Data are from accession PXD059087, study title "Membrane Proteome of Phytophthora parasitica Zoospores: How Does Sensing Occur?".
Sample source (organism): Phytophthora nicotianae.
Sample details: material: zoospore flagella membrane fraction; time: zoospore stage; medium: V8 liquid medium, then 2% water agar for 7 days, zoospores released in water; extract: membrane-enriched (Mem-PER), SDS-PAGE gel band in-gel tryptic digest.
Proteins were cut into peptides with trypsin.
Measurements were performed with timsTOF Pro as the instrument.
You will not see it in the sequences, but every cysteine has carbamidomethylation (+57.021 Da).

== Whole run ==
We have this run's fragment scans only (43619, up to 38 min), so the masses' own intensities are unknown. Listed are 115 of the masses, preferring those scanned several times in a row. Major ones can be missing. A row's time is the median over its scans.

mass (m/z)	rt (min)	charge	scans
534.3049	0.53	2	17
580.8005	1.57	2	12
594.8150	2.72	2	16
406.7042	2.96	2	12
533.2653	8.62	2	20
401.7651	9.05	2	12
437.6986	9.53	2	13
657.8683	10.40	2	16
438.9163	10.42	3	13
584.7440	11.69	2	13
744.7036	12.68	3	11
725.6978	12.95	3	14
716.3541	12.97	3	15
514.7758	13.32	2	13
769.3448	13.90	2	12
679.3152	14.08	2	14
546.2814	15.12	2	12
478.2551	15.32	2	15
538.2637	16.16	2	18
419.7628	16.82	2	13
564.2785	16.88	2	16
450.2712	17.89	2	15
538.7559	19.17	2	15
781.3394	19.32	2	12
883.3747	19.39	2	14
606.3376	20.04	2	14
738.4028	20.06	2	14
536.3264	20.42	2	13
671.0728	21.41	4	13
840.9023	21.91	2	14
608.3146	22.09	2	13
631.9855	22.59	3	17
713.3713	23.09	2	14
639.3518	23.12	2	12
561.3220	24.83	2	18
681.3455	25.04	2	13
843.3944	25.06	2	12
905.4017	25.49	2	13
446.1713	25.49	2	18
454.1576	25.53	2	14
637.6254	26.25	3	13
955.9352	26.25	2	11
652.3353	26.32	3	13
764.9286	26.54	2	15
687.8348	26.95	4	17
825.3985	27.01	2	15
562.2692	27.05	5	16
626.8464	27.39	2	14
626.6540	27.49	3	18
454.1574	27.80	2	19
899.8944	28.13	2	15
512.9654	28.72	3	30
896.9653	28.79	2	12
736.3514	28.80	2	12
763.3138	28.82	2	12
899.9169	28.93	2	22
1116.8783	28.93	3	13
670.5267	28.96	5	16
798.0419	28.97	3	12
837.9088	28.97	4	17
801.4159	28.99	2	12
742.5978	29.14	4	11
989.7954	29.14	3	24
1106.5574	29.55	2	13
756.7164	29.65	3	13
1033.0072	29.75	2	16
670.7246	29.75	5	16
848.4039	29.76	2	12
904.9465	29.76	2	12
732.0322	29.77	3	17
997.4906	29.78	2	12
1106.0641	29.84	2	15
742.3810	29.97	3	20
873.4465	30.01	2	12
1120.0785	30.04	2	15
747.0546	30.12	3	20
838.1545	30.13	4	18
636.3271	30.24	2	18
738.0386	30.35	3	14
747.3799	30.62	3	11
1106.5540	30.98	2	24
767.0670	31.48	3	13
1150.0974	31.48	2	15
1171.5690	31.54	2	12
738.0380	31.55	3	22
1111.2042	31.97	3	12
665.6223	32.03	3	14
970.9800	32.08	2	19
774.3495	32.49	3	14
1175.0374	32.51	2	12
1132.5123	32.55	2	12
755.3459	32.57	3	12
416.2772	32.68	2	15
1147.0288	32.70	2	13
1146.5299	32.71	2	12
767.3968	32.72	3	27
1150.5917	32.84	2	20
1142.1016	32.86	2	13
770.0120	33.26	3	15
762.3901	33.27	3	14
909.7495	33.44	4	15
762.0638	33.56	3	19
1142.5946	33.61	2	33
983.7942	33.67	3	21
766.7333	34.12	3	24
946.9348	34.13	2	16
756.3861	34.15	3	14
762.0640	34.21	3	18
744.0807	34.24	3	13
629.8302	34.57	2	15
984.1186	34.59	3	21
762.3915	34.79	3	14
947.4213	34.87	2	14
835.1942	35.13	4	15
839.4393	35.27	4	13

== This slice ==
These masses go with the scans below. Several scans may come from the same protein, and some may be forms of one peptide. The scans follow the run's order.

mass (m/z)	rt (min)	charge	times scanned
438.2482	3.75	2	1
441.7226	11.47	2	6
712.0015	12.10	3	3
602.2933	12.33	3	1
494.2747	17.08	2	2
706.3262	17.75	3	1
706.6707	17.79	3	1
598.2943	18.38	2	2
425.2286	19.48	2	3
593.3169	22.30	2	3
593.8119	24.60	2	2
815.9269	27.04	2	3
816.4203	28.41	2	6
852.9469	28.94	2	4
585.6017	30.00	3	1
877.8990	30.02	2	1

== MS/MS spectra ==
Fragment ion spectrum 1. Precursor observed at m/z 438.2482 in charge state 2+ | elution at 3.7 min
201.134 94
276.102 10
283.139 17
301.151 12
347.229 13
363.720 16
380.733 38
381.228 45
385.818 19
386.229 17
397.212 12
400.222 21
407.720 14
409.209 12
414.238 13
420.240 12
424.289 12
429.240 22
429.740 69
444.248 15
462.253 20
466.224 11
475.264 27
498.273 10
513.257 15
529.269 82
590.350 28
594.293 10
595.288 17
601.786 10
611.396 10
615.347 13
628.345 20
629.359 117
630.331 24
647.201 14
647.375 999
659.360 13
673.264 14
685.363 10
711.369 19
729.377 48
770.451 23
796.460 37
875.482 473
Peaks accounted for: {"y3 +VTK": 347.229, "y4 +D": 462.253, "y5 +K": 590.350, "y6 +G": 647.375, "y7^2+ +I": 380.733, "b4": 414.238, "b5 +D": 529.269, "b7 +VT": 729.377, "y4-H2O": 444.248, "y6-H2O": 629.359, "b4-NH3": 397.212, "b7-H2O": 711.369, "prec-H2O^2+": 429.240, "prec-NH3^2+": 429.740, "prec": 875.482, "internal GKD": 301.151, "internal GKDV": 400.222}
Peptide candidates:
  DIGKDVTK, probability 0.95
Protein: Receptor expression-enhancing protein 5 (AM587_10012276, A0A0W8C6C3)

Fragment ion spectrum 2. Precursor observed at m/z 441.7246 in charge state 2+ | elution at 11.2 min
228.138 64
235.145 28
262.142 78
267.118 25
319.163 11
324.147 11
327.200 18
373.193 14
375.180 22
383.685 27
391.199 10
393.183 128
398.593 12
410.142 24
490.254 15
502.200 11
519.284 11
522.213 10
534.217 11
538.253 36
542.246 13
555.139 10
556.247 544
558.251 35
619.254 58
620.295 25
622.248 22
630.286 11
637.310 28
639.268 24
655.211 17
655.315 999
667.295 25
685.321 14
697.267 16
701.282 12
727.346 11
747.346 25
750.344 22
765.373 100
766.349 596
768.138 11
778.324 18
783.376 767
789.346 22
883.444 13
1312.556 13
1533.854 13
Peaks accounted for: {"y2 +DK": 262.142, "y3 +M": 393.183, "y4 +Y": 556.247, "y5 +V": 655.315, "y6 +Q": 783.376, "b2 +VQ": 228.138, "y5-H2O": 637.310, "y6-H2O": 765.373, "y6-NH3": 766.349, "internal QVY": 391.199, "internal YMD": 410.142}
Peptide candidates:
  VQVYMDK, probability 0.99
Protein: Receptor expression-enhancing protein 5 (AM587_10012276, A0A0W8C6C3)

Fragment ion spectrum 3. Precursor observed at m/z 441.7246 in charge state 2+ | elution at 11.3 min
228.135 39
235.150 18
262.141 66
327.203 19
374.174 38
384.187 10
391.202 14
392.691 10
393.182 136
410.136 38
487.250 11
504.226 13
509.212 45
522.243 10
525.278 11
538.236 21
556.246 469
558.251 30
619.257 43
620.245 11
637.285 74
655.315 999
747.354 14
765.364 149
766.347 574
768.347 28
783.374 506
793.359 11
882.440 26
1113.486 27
The same precursor as scan 2 and at about the same time. Recurring here: that scan's b2, y2, y3, y4, y5 and y6.
Peaks accounted for: {"y2 +DK": 262.141, "y3 +M": 393.182, "y4 +Y": 556.246, "y5 +V": 655.315, "y6 +Q": 783.374, "b2 +VQ": 228.135, "b3 +V": 327.203, "y4-H2O": 538.236, "y6-H2O": 765.364, "y6-NH3": 766.347, "prec": 882.440, "internal QVY": 391.202, "internal VYMD": 509.212, "internal QVYM": 522.243}
Peptide candidates:
  VQVYMDK, probability 0.99
Protein: Receptor expression-enhancing protein 5 (AM587_10012276, A0A0W8C6C3)

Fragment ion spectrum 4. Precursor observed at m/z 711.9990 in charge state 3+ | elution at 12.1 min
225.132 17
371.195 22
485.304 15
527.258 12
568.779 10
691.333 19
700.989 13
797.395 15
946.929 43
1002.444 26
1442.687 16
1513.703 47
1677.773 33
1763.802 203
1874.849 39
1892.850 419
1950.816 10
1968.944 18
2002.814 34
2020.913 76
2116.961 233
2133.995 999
Peaks accounted for: {"y6": 797.395, "y8^2+ +QQ": 527.258, "y11 +EIM(ox)": 1442.687, "y12 +A": 1513.703, "y14 +SY": 1763.802, "y15 +E": 1892.850, "y15^2+": 946.929, "y16 +Q": 2020.913, "b3 +LQE": 371.195, "y15-H2O": 1874.849, "y16-NH3^2+": 1002.444, "prec": 2133.995}
Peptide candidates:
  LQESYAEIM(ox)QQQQEHQK, probability 0.90
Protein: Mitochondrial import inner membrane translocase subunit (L914_21010, W2FLK8)

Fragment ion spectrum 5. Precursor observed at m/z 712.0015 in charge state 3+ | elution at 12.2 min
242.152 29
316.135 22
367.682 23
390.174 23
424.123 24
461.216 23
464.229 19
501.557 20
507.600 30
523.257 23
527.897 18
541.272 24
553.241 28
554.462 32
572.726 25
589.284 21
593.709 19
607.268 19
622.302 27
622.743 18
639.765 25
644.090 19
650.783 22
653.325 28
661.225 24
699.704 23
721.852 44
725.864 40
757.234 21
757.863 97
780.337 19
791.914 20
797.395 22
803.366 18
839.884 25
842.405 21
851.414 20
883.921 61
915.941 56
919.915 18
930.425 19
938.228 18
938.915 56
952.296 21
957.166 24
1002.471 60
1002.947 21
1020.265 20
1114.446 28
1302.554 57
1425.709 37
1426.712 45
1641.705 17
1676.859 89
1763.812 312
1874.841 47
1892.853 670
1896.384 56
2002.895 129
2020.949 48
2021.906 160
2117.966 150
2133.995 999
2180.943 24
The same precursor as scan 4 and at about the same time. Recurring here: that scan's y6, y14 and y15.
Peaks accounted for: {"y4": 541.272, "y6 +QQ": 797.395, "y11^2+": 721.852, "y14 +SYA": 1763.812, "y15 +E": 1892.853, "b2 +LQ": 242.152, "b15^2+": 930.425, "y4-H2O": 523.257, "y15-H2O": 1874.841, "y16-H2O": 2002.895, "b7-H2O": 803.366, "prec": 2133.995, "internal EIM(ox)": 390.174}
Peptide candidates:
  LQESYAEIM(ox)QQQQEHQK, probability 0.90
Protein: Mitochondrial import inner membrane translocase subunit (L914_21010, W2FLK8)

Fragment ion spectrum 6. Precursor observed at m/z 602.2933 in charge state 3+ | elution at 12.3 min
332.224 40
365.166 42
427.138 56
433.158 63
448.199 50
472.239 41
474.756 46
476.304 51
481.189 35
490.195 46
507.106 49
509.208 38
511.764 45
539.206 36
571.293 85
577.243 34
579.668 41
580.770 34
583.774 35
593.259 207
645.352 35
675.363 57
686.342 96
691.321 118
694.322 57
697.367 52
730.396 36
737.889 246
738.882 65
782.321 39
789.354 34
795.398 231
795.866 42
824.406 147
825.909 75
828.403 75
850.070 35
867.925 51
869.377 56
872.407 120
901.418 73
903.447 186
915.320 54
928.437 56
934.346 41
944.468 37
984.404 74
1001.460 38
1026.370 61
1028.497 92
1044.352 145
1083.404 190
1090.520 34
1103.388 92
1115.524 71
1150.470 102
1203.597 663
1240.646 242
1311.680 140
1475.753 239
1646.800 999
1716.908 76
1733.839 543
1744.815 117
Peaks accounted for: {"y3 +KGK": 332.224, "y6 +DED": 691.321, "y9 +VTH": 1028.497, "y10^2+ +I": 571.293, "y11 +V": 1240.646, "y12 +A": 1311.680, "y13^2+ +Y": 737.889, "y14^2+ +D": 795.398, "y15 +G": 1646.800, "y16 +S": 1733.839}
Peptide candidates:
  ASGDYAVIVTHDEDKGK, probability 0.99
Protein: 60S ribosomal protein (AM587_10011119, W2KSP6)

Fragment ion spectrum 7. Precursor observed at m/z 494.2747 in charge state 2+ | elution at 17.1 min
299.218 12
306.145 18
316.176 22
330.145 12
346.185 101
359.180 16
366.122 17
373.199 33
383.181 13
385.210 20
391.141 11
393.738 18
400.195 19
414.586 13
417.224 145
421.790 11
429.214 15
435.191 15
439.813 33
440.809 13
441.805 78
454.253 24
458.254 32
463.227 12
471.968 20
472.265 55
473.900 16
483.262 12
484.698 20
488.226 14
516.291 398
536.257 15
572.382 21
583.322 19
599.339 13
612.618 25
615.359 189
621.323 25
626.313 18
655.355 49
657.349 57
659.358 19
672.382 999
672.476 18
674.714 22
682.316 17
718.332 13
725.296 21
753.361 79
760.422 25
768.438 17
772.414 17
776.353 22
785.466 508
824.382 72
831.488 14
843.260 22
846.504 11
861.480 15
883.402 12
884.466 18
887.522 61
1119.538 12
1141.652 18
Peaks accounted for: {"y4": 346.185, "y5 +A": 417.224, "y6 +V": 516.291, "y7 +V": 615.359, "y8 +G": 672.382, "y9 +I": 785.466, "b5": 472.265, "y5-NH3": 400.195, "y8-NH3": 655.355, "y9-NH3": 768.438, "b5-H2O": 454.253}
Peptide candidates:
  AMIGVVAGGGR, probability 0.99
Protein: 60S ribosomal protein (AM587_10011119, W2KSP6)

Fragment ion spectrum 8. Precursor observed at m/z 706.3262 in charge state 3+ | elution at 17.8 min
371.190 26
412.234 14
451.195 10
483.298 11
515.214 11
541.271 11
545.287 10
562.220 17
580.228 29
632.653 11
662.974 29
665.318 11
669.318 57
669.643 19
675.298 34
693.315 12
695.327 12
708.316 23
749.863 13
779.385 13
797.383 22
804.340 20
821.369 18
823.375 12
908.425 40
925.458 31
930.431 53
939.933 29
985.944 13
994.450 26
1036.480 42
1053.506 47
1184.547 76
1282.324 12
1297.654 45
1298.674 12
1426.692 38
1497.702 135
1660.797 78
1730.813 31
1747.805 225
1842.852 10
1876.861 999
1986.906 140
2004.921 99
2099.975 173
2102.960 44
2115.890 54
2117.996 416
Peaks accounted for: none
Peptide candidates: no reliable match

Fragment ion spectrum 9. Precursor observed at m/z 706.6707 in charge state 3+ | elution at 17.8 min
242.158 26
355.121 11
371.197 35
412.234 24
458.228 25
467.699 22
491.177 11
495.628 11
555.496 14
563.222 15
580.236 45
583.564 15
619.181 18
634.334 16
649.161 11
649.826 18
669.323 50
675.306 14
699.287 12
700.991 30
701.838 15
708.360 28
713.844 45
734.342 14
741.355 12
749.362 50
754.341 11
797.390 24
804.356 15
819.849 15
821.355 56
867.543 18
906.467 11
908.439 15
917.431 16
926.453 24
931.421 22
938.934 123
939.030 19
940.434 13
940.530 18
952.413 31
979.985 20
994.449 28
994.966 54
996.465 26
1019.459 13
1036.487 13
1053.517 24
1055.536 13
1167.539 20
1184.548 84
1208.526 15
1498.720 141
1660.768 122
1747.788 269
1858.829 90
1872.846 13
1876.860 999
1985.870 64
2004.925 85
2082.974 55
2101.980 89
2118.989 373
Compared with scan 4, the neutral mass is about 15.98 Da lighter. The peaks in common include that scan's b3 and y6. Moved by the same mass, divided by the ion's charge: that scan's y14 to 1747.788, y15 to 1876.860, y15^2+ to 938.934, y16 to 2004.925.
Peaks accounted for: {"y3 +HQK": 412.234, "y5 +QE": 669.323, "y6 +Q": 797.390, "y8 +QQ": 1053.517, "y9 +M": 1184.548, "y11^2+ +EI": 713.844, "y12^2+ +A": 749.362, "y13 +Y": 1660.768, "y14 +S": 1747.788, "y15 +E": 1876.860, "y15^2+": 938.934, "y16 +Q": 2004.925, "b3 +LQE": 371.197, "b4 +S": 458.228, "b7 +YAE": 821.355, "y7-NH3": 908.439, "y8-NH3": 1036.487, "y9-NH3": 1167.539, "y15-H2O": 1858.829, "y16-NH3^2+": 994.449, "b6-NH3": 675.306, "b7-NH3": 804.356, "b8-NH3": 917.431, "prec-NH3^3+": 700.991}
Peptide candidates:
  LQESYAEIMQQQQEHQK, probability 0.99
Protein: Mitochondrial import inner membrane translocase subunit (L914_21010, W2FLK8)

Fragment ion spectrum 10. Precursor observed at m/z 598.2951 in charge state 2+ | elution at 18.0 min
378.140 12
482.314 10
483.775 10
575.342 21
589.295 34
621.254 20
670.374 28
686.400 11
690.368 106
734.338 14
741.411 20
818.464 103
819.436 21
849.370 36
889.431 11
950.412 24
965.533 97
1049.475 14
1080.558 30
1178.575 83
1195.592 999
Peaks accounted for: {"y5": 575.342, "y6 +D": 690.368, "y7 +K": 818.464, "y8 +F": 965.533, "y9 +D": 1080.558, "b5": 621.254, "b6 +L": 734.338, "b7 +D": 849.370, "b8 +T": 950.412, "b9 +V": 1049.475, "prec-H2O^2+": 589.295, "prec": 1195.592}
Peptide candidates:
  DDFKDLDTVK, probability 0.99
Protein: Ubiquitin-conjugating enzyme (AM587_10012787, W2JNA2)

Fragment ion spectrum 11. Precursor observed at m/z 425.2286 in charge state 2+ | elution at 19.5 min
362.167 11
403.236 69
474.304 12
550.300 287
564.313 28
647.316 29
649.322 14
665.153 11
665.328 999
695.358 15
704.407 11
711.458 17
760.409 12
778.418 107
Peaks accounted for: {"y3 +VER": 403.236, "y4 +F": 550.300, "y5 +D": 665.328, "y6 +L": 778.418, "y5-H2O": 647.316, "y6-H2O": 760.409}
Peptide candidates:
  ALDFVER, probability 0.99
Protein: 60S ribosomal protein (AM587_10011119, W2KSP6)

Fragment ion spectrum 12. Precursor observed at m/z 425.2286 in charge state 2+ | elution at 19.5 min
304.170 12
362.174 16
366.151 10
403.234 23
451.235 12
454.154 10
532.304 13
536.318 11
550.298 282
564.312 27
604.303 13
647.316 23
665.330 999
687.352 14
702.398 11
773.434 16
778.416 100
The same precursor as scan 11 and at about the same time. Shared peaks include that scan's y3, y4, y5 and y6.
Peaks accounted for: {"y3 +VER": 403.234, "y4 +F": 550.298, "y5 +D": 665.330, "y6 +L": 778.416, "y5-H2O": 647.316, "internal DFV": 362.174}
Peptide candidates:
  ALDFVER, probability 0.99
Protein: 60S ribosomal protein (AM587_10011119, W2KSP6)

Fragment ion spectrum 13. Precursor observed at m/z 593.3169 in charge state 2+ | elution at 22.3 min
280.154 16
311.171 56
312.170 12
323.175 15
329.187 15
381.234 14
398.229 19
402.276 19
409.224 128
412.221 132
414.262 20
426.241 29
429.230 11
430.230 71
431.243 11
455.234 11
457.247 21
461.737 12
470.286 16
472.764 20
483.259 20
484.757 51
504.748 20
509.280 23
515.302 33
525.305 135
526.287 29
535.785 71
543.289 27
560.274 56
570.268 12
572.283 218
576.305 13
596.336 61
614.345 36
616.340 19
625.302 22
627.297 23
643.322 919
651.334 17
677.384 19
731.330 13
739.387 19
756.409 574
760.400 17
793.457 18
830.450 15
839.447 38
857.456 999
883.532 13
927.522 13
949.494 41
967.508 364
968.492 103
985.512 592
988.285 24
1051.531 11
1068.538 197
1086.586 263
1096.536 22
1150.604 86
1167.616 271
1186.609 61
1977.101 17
Peaks accounted for: {"y3 +FSR": 409.224, "y4 +Y": 572.283, "y5 +A": 643.322, "y6 +I": 756.409, "y7 +T": 857.456, "y7^2+": 429.230, "y8 +Q": 985.512, "b3 +VTQ": 329.187, "b4 +T": 430.230, "b6 +IA": 614.345, "y5-H2O": 625.302, "y6-NH3": 739.387, "y7-H2O": 839.447, "y8-H2O": 967.508, "y8-NH3": 968.492, "y9-H2O": 1068.538, "b3-H2O": 311.171, "b4-H2O": 412.221, "b5-H2O": 525.305, "b5-NH3": 526.287, "b6-H2O": 596.336, "b7-NH3": 760.400}
Peptide candidates:
  VTQTIAYFSR, probability 0.99
Protein: Mitochondrial import inner membrane translocase subunit (L914_21010, W2FLK8)

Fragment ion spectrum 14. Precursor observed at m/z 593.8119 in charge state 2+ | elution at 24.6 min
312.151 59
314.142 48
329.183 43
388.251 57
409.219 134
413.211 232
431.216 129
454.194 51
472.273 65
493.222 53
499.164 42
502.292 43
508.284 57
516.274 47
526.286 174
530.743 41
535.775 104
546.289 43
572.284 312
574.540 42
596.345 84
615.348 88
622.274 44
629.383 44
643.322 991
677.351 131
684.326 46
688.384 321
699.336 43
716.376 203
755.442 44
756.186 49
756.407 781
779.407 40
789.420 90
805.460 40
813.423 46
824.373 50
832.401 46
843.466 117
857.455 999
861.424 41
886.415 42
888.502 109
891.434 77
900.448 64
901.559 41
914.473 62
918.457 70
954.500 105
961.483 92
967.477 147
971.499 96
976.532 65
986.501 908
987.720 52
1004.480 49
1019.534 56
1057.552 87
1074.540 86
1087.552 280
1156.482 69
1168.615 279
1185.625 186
Relative to scan 13, the neutral mass is about 0.99 Da heavier. Recurring here: that scan's y3, y4, y5, y6 and y7. Shifted by that mass: that scan's b4 to 431.216, y8 to 986.501.
Peaks accounted for: {"y3 +FSR": 409.219, "y4 +Y": 572.284, "y5 +A": 643.322, "y6 +I": 756.407, "y7 +T": 857.455, "y8 +Q(deam)": 986.501, "y9 +T": 1087.552, "b4": 431.216, "b5-H2O": 526.286}
Peptide candidates:
  VTQ(deam)TIAYFSR, probability 0.99
Protein: Mitochondrial import inner membrane translocase subunit (L914_21010, W2FLK8)

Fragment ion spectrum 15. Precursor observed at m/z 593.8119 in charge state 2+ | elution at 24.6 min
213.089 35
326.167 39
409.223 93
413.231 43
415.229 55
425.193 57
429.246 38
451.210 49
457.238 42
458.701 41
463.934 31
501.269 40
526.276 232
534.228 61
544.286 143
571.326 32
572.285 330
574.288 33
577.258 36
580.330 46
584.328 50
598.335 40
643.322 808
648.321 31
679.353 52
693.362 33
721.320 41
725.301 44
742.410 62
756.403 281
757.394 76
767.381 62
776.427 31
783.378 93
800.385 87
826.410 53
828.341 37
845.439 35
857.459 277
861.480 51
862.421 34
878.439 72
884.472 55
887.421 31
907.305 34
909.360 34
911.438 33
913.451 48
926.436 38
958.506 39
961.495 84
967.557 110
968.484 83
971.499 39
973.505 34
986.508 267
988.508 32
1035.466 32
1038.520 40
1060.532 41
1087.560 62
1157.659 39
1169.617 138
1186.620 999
The same precursor as scan 14 and at about the same time. Shared peaks include that scan's y3, y4, y5, y6, y7, y8 and y9.
Peaks accounted for: {"y3 +FSR": 409.223, "y4 +Y": 572.285, "y5 +A": 643.322, "y6 +I": 756.403, "y7 +T": 857.459, "y8 +Q(deam)": 986.508, "y9 +T": 1087.560, "y9^2+": 544.286, "y8-H2O": 968.484, "prec": 1186.620}
Peptide candidates:
  VTQ(deam)TIAYFSR, probability 0.99
Protein: Mitochondrial import inner membrane translocase subunit (L914_21010, W2FLK8)

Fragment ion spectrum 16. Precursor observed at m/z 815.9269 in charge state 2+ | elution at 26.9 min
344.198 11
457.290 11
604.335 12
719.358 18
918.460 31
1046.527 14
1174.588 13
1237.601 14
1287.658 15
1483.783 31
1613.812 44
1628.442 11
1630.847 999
Peaks accounted for: {"y6": 604.335, "y7 +D": 719.358, "y9 +AQ": 918.460, "y10 +Q": 1046.527, "y11 +Q": 1174.588, "y12 +L": 1287.658, "y14 +PV": 1483.783, "b3 +FPV": 344.198, "b4 +L": 457.290, "prec": 1630.847}
Peptide candidates:
  FPVLQQAQDATGVEK, probability 0.90
Protein: Receptor expression-enhancing protein 5 (AM587_10012276, A0A0W8C6C3)

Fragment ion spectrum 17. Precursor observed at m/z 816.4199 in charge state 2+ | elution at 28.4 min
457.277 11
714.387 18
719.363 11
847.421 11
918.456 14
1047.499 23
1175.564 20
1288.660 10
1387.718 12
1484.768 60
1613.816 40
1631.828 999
Compared with scan 16, this peptide measures about 0.99 Da heavier. Recurring here: scan 16's y7 and y9. Shifted by that mass: scan 16's y10 to 1047.499, y11 to 1175.564, y12 to 1288.660, y14 to 1484.768.
Peaks accounted for: {"y7": 719.363, "y8 +Q": 847.421, "y9 +A": 918.456, "y10 +Q(deam)": 1047.499, "y11 +Q": 1175.564, "y12 +L": 1288.660, "y13 +V": 1387.718, "y14 +P": 1484.768, "b6": 714.387, "prec": 1631.828}
Peptide candidates:
  FPVLQQ(deam)AQDATGVEK, probability 0.95
  FPVLQ(deam)QAQDATGVEK, probability 0.05
Same sequence; the site is what is uncertain.
Protein: Receptor expression-enhancing protein 5 (AM587_10012276, A0A0W8C6C3)

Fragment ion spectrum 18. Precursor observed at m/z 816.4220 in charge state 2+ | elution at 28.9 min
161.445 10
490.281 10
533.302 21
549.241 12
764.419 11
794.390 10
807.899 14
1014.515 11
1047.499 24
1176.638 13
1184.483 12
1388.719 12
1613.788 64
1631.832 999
Peaks accounted for: {"y5": 533.302, "y10": 1047.499, "prec-NH3^2+": 807.899, "prec": 1631.832}
Peptide candidates:
  FPVLQQ(deam)AQDATGVEK, probability 0.30
  FPVLQQAQ(deam)DATGVEK, probability 0.25
Same sequence; the site is what is uncertain.
Protein: Receptor expression-enhancing protein 5 (AM587_10012276, A0A0W8C6C3), if the peptide is right

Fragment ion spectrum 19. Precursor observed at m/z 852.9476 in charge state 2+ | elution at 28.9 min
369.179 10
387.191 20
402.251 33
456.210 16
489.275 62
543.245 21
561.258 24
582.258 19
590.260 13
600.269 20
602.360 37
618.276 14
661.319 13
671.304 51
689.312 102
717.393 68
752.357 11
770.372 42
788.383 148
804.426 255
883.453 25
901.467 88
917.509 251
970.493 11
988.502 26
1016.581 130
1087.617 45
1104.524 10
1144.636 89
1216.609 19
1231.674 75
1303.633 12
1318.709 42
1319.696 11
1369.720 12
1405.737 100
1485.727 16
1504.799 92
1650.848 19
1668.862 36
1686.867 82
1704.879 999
Peaks accounted for: {"y4": 402.251, "y5 +S": 489.275, "y6 +I": 602.360, "y7 +D": 717.393, "y8 +S": 804.426, "y9 +I": 917.509, "y10 +V": 1016.581, "y11 +A": 1087.617, "y12 +G": 1144.636, "y13 +S": 1231.674, "y14 +S": 1318.709, "y15 +S": 1405.737, "y16 +V": 1504.799, "b4": 387.191, "b6 +SS": 561.258, "b7 +G": 618.276, "b8 +A": 689.312, "b9 +V": 788.383, "b10 +I": 901.467, "b11 +S": 988.502, "b13 +DI": 1216.609, "b14 +S": 1303.633, "b4-H2O": 369.179, "b5-H2O": 456.210, "b6-H2O": 543.245, "b7-H2O": 600.269, "b8-H2O": 671.304, "b9-H2O": 770.372, "b10-H2O": 883.453, "b11-H2O": 970.493, "a8": 661.319, "prec": 1704.879}
Peptide candidates:
  EAVSSSGAVISDISGVAR, probability 0.99
Protein: Receptor expression-enhancing protein 5 (AM587_10012276, A0A0W8C6C3)

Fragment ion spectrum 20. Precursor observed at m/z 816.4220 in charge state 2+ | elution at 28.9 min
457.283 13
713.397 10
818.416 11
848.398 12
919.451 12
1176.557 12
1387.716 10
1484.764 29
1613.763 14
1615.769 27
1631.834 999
Relative to scan 16, the neutral mass is about 0.99 Da heavier. Recurring here: that scan's b4. Moved by the same mass: scan 16's y9 to 919.451, y14 to 1484.764.
Peaks accounted for: {"y8": 848.398, "y9 +A": 919.451, "y13": 1387.716, "y14 +P": 1484.764, "b4": 457.283, "b6 +QQ": 713.397, "prec": 1631.834}
Peptide candidates:
  FPVLQQAQ(deam)DATGVEK, probability 0.80
Protein: Receptor expression-enhancing protein 5 (AM587_10012276, A0A0W8C6C3), if the peptide is right

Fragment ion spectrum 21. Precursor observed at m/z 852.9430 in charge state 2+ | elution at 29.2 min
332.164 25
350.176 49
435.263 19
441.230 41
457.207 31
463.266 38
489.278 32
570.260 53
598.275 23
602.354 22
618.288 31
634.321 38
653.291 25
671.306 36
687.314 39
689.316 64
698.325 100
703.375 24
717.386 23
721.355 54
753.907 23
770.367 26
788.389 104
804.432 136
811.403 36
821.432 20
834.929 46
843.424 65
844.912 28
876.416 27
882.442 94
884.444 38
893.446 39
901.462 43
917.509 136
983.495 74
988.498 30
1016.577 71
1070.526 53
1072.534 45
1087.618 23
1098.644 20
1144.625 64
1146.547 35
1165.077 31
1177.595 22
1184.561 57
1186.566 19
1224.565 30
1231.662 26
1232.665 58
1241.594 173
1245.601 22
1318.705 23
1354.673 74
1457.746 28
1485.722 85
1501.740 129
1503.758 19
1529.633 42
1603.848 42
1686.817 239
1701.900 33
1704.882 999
Same precursor as scan 19 and at about the same time. The peaks in common include that scan's y7, y8, y9, y10, y11, y12, y13 and y14.
Peaks accounted for: {"y5": 489.278, "y6 +I": 602.354, "y7 +D": 717.386, "y8 +S": 804.432, "y9 +I": 917.509, "y10 +V": 1016.577, "y11 +A": 1087.618, "y12 +G": 1144.625, "y13 +S": 1231.662, "y14 +S": 1318.705, "y15^2+ +S": 703.375, "b8": 689.316, "b9 +V": 788.389, "b10 +I": 901.462, "b11 +S": 988.498, "b8-H2O": 671.306, "b9-H2O": 770.367, "prec": 1704.882}
Peptide candidates:
  EAVSSSGAVISDISGVAR, probability 0.99
Protein: Receptor expression-enhancing protein 5 (AM587_10012276, A0A0W8C6C3)

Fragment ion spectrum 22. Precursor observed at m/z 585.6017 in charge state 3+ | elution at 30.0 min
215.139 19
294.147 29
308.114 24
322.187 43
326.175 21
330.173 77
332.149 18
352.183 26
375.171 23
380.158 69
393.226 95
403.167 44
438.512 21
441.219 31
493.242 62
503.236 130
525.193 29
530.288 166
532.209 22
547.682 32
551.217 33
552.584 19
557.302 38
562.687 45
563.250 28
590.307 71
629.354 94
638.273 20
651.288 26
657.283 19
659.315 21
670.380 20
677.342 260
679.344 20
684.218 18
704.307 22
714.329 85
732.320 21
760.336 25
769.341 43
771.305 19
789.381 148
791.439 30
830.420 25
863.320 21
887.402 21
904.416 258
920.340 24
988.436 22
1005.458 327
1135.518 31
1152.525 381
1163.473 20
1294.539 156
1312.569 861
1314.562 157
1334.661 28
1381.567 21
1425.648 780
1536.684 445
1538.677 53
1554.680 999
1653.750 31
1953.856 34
Peaks accounted for: {"y2 +FR": 322.187, "y3 +A": 393.226, "y4 +H": 530.288, "y5 +V": 629.354, "y6 +C": 789.381, "y7 +D": 904.416, "y8 +T": 1005.458, "y8^2+": 503.236, "y9 +F": 1152.525, "y10 +C": 1312.569, "y11 +L": 1425.648, "y12 +E": 1554.680, "y13 +V": 1653.750, "y8-NH3": 988.436, "y9-NH3": 1135.518, "y10-H2O": 1294.539, "y11-H2O^2+": 704.307, "y12-H2O": 1536.684, "y12-NH3^2+": 769.341, "internal ELC": 403.167}
Peptide candidates:
  TVELCFTDCVHAFR, probability 0.99
Protein: Mitochondrial import inner membrane translocase subunit (L914_21010, W2FLK8)

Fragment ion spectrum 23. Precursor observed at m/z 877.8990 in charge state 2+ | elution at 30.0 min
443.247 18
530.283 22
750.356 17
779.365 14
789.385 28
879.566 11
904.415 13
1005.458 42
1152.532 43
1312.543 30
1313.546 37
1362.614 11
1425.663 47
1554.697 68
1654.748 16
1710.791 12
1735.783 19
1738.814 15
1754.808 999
Same neutral mass as scan 22, at another charge and at about the same time. Recurring here: that scan's y4, y6, y7, y8, y9, y10, y11 and y12.
Peaks accounted for: {"y4": 530.283, "y6 +CV": 789.385, "y7 +D": 904.415, "y8 +T": 1005.458, "y9 +F": 1152.532, "y10 +C": 1312.543, "y11 +L": 1425.663, "y12 +E": 1554.697, "b4": 443.247, "b6 +CF": 750.356, "prec": 1754.808, "y10 iso1": 1313.546}
Peptide candidates:
  TVELCFTDCVHAFR, probability 0.99
Protein: Mitochondrial import inner membrane translocase subunit (L914_21010, W2FLK8)

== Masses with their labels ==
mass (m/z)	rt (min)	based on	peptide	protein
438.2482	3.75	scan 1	DIGKDVTK	Receptor expression-enhancing protein 5 (A0A0W8C6C3)
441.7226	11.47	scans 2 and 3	VQVYMDK	Receptor expression-enhancing protein 5 (A0A0W8C6C3)
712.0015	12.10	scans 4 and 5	LQESYAEIM(ox)QQQQEHQK	Mitochondrial import inner membrane translocase subunit (W2FLK8)
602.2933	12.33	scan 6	ASGDYAVIVTHDEDKGK	60S ribosomal protein (W2KSP6)
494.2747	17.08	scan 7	AMIGVVAGGGR	60S ribosomal protein (W2KSP6)
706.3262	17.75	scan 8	unknown	-
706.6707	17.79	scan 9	LQESYAEIMQQQQEHQK	Mitochondrial import inner membrane translocase subunit (W2FLK8)
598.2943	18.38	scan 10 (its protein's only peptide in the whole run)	DDFKDLDTVK	Ubiquitin-conjugating enzyme (W2JNA2) (rests on one peptide)
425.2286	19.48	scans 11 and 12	ALDFVER	60S ribosomal protein (W2KSP6)
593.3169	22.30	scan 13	VTQTIAYFSR	Mitochondrial import inner membrane translocase subunit (W2FLK8)
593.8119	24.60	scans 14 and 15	VTQ(deam)TIAYFSR	Mitochondrial import inner membrane translocase subunit (W2FLK8)
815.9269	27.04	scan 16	FPVLQQAQDATGVEK	Receptor expression-enhancing protein 5 (A0A0W8C6C3)
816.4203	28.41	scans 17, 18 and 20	FPVLQQ(deam)AQDATGVEK (site uncertain)	Receptor expression-enhancing protein 5 (A0A0W8C6C3)
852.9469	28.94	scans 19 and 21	EAVSSSGAVISDISGVAR	Receptor expression-enhancing protein 5 (A0A0W8C6C3)
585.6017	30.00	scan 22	TVELCFTDCVHAFR	Mitochondrial import inner membrane translocase subunit (W2FLK8)
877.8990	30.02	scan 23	TVELCFTDCVHAFR	Mitochondrial import inner membrane translocase subunit (W2FLK8)

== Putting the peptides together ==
- Scans 1, 2, 3, 16, 17, 19 and 21: 4 peptides of Receptor expression-enhancing protein 5 (AM587_10012276, A0A0W8C6C3). These scans cover residues 84-90, 98-112 and 235-260 of its 791 residues. Scans 18 and 20 may belong here too.
- Scans 4, 5, 9, 13, 14, 15, 22 and 23: 3 peptides of Mitochondrial import inner membrane translocase subunit (L914_21010, W2FLK8). These scans cover residues 19-42 and 72-88 of its 88 residues.
- Scans 6, 7, 11 and 12: 3 peptides of 60S ribosomal protein (AM587_10011119, W2KSP6). These scans cover residues 31-37, 129-145 and 164-174 of its 256 residues.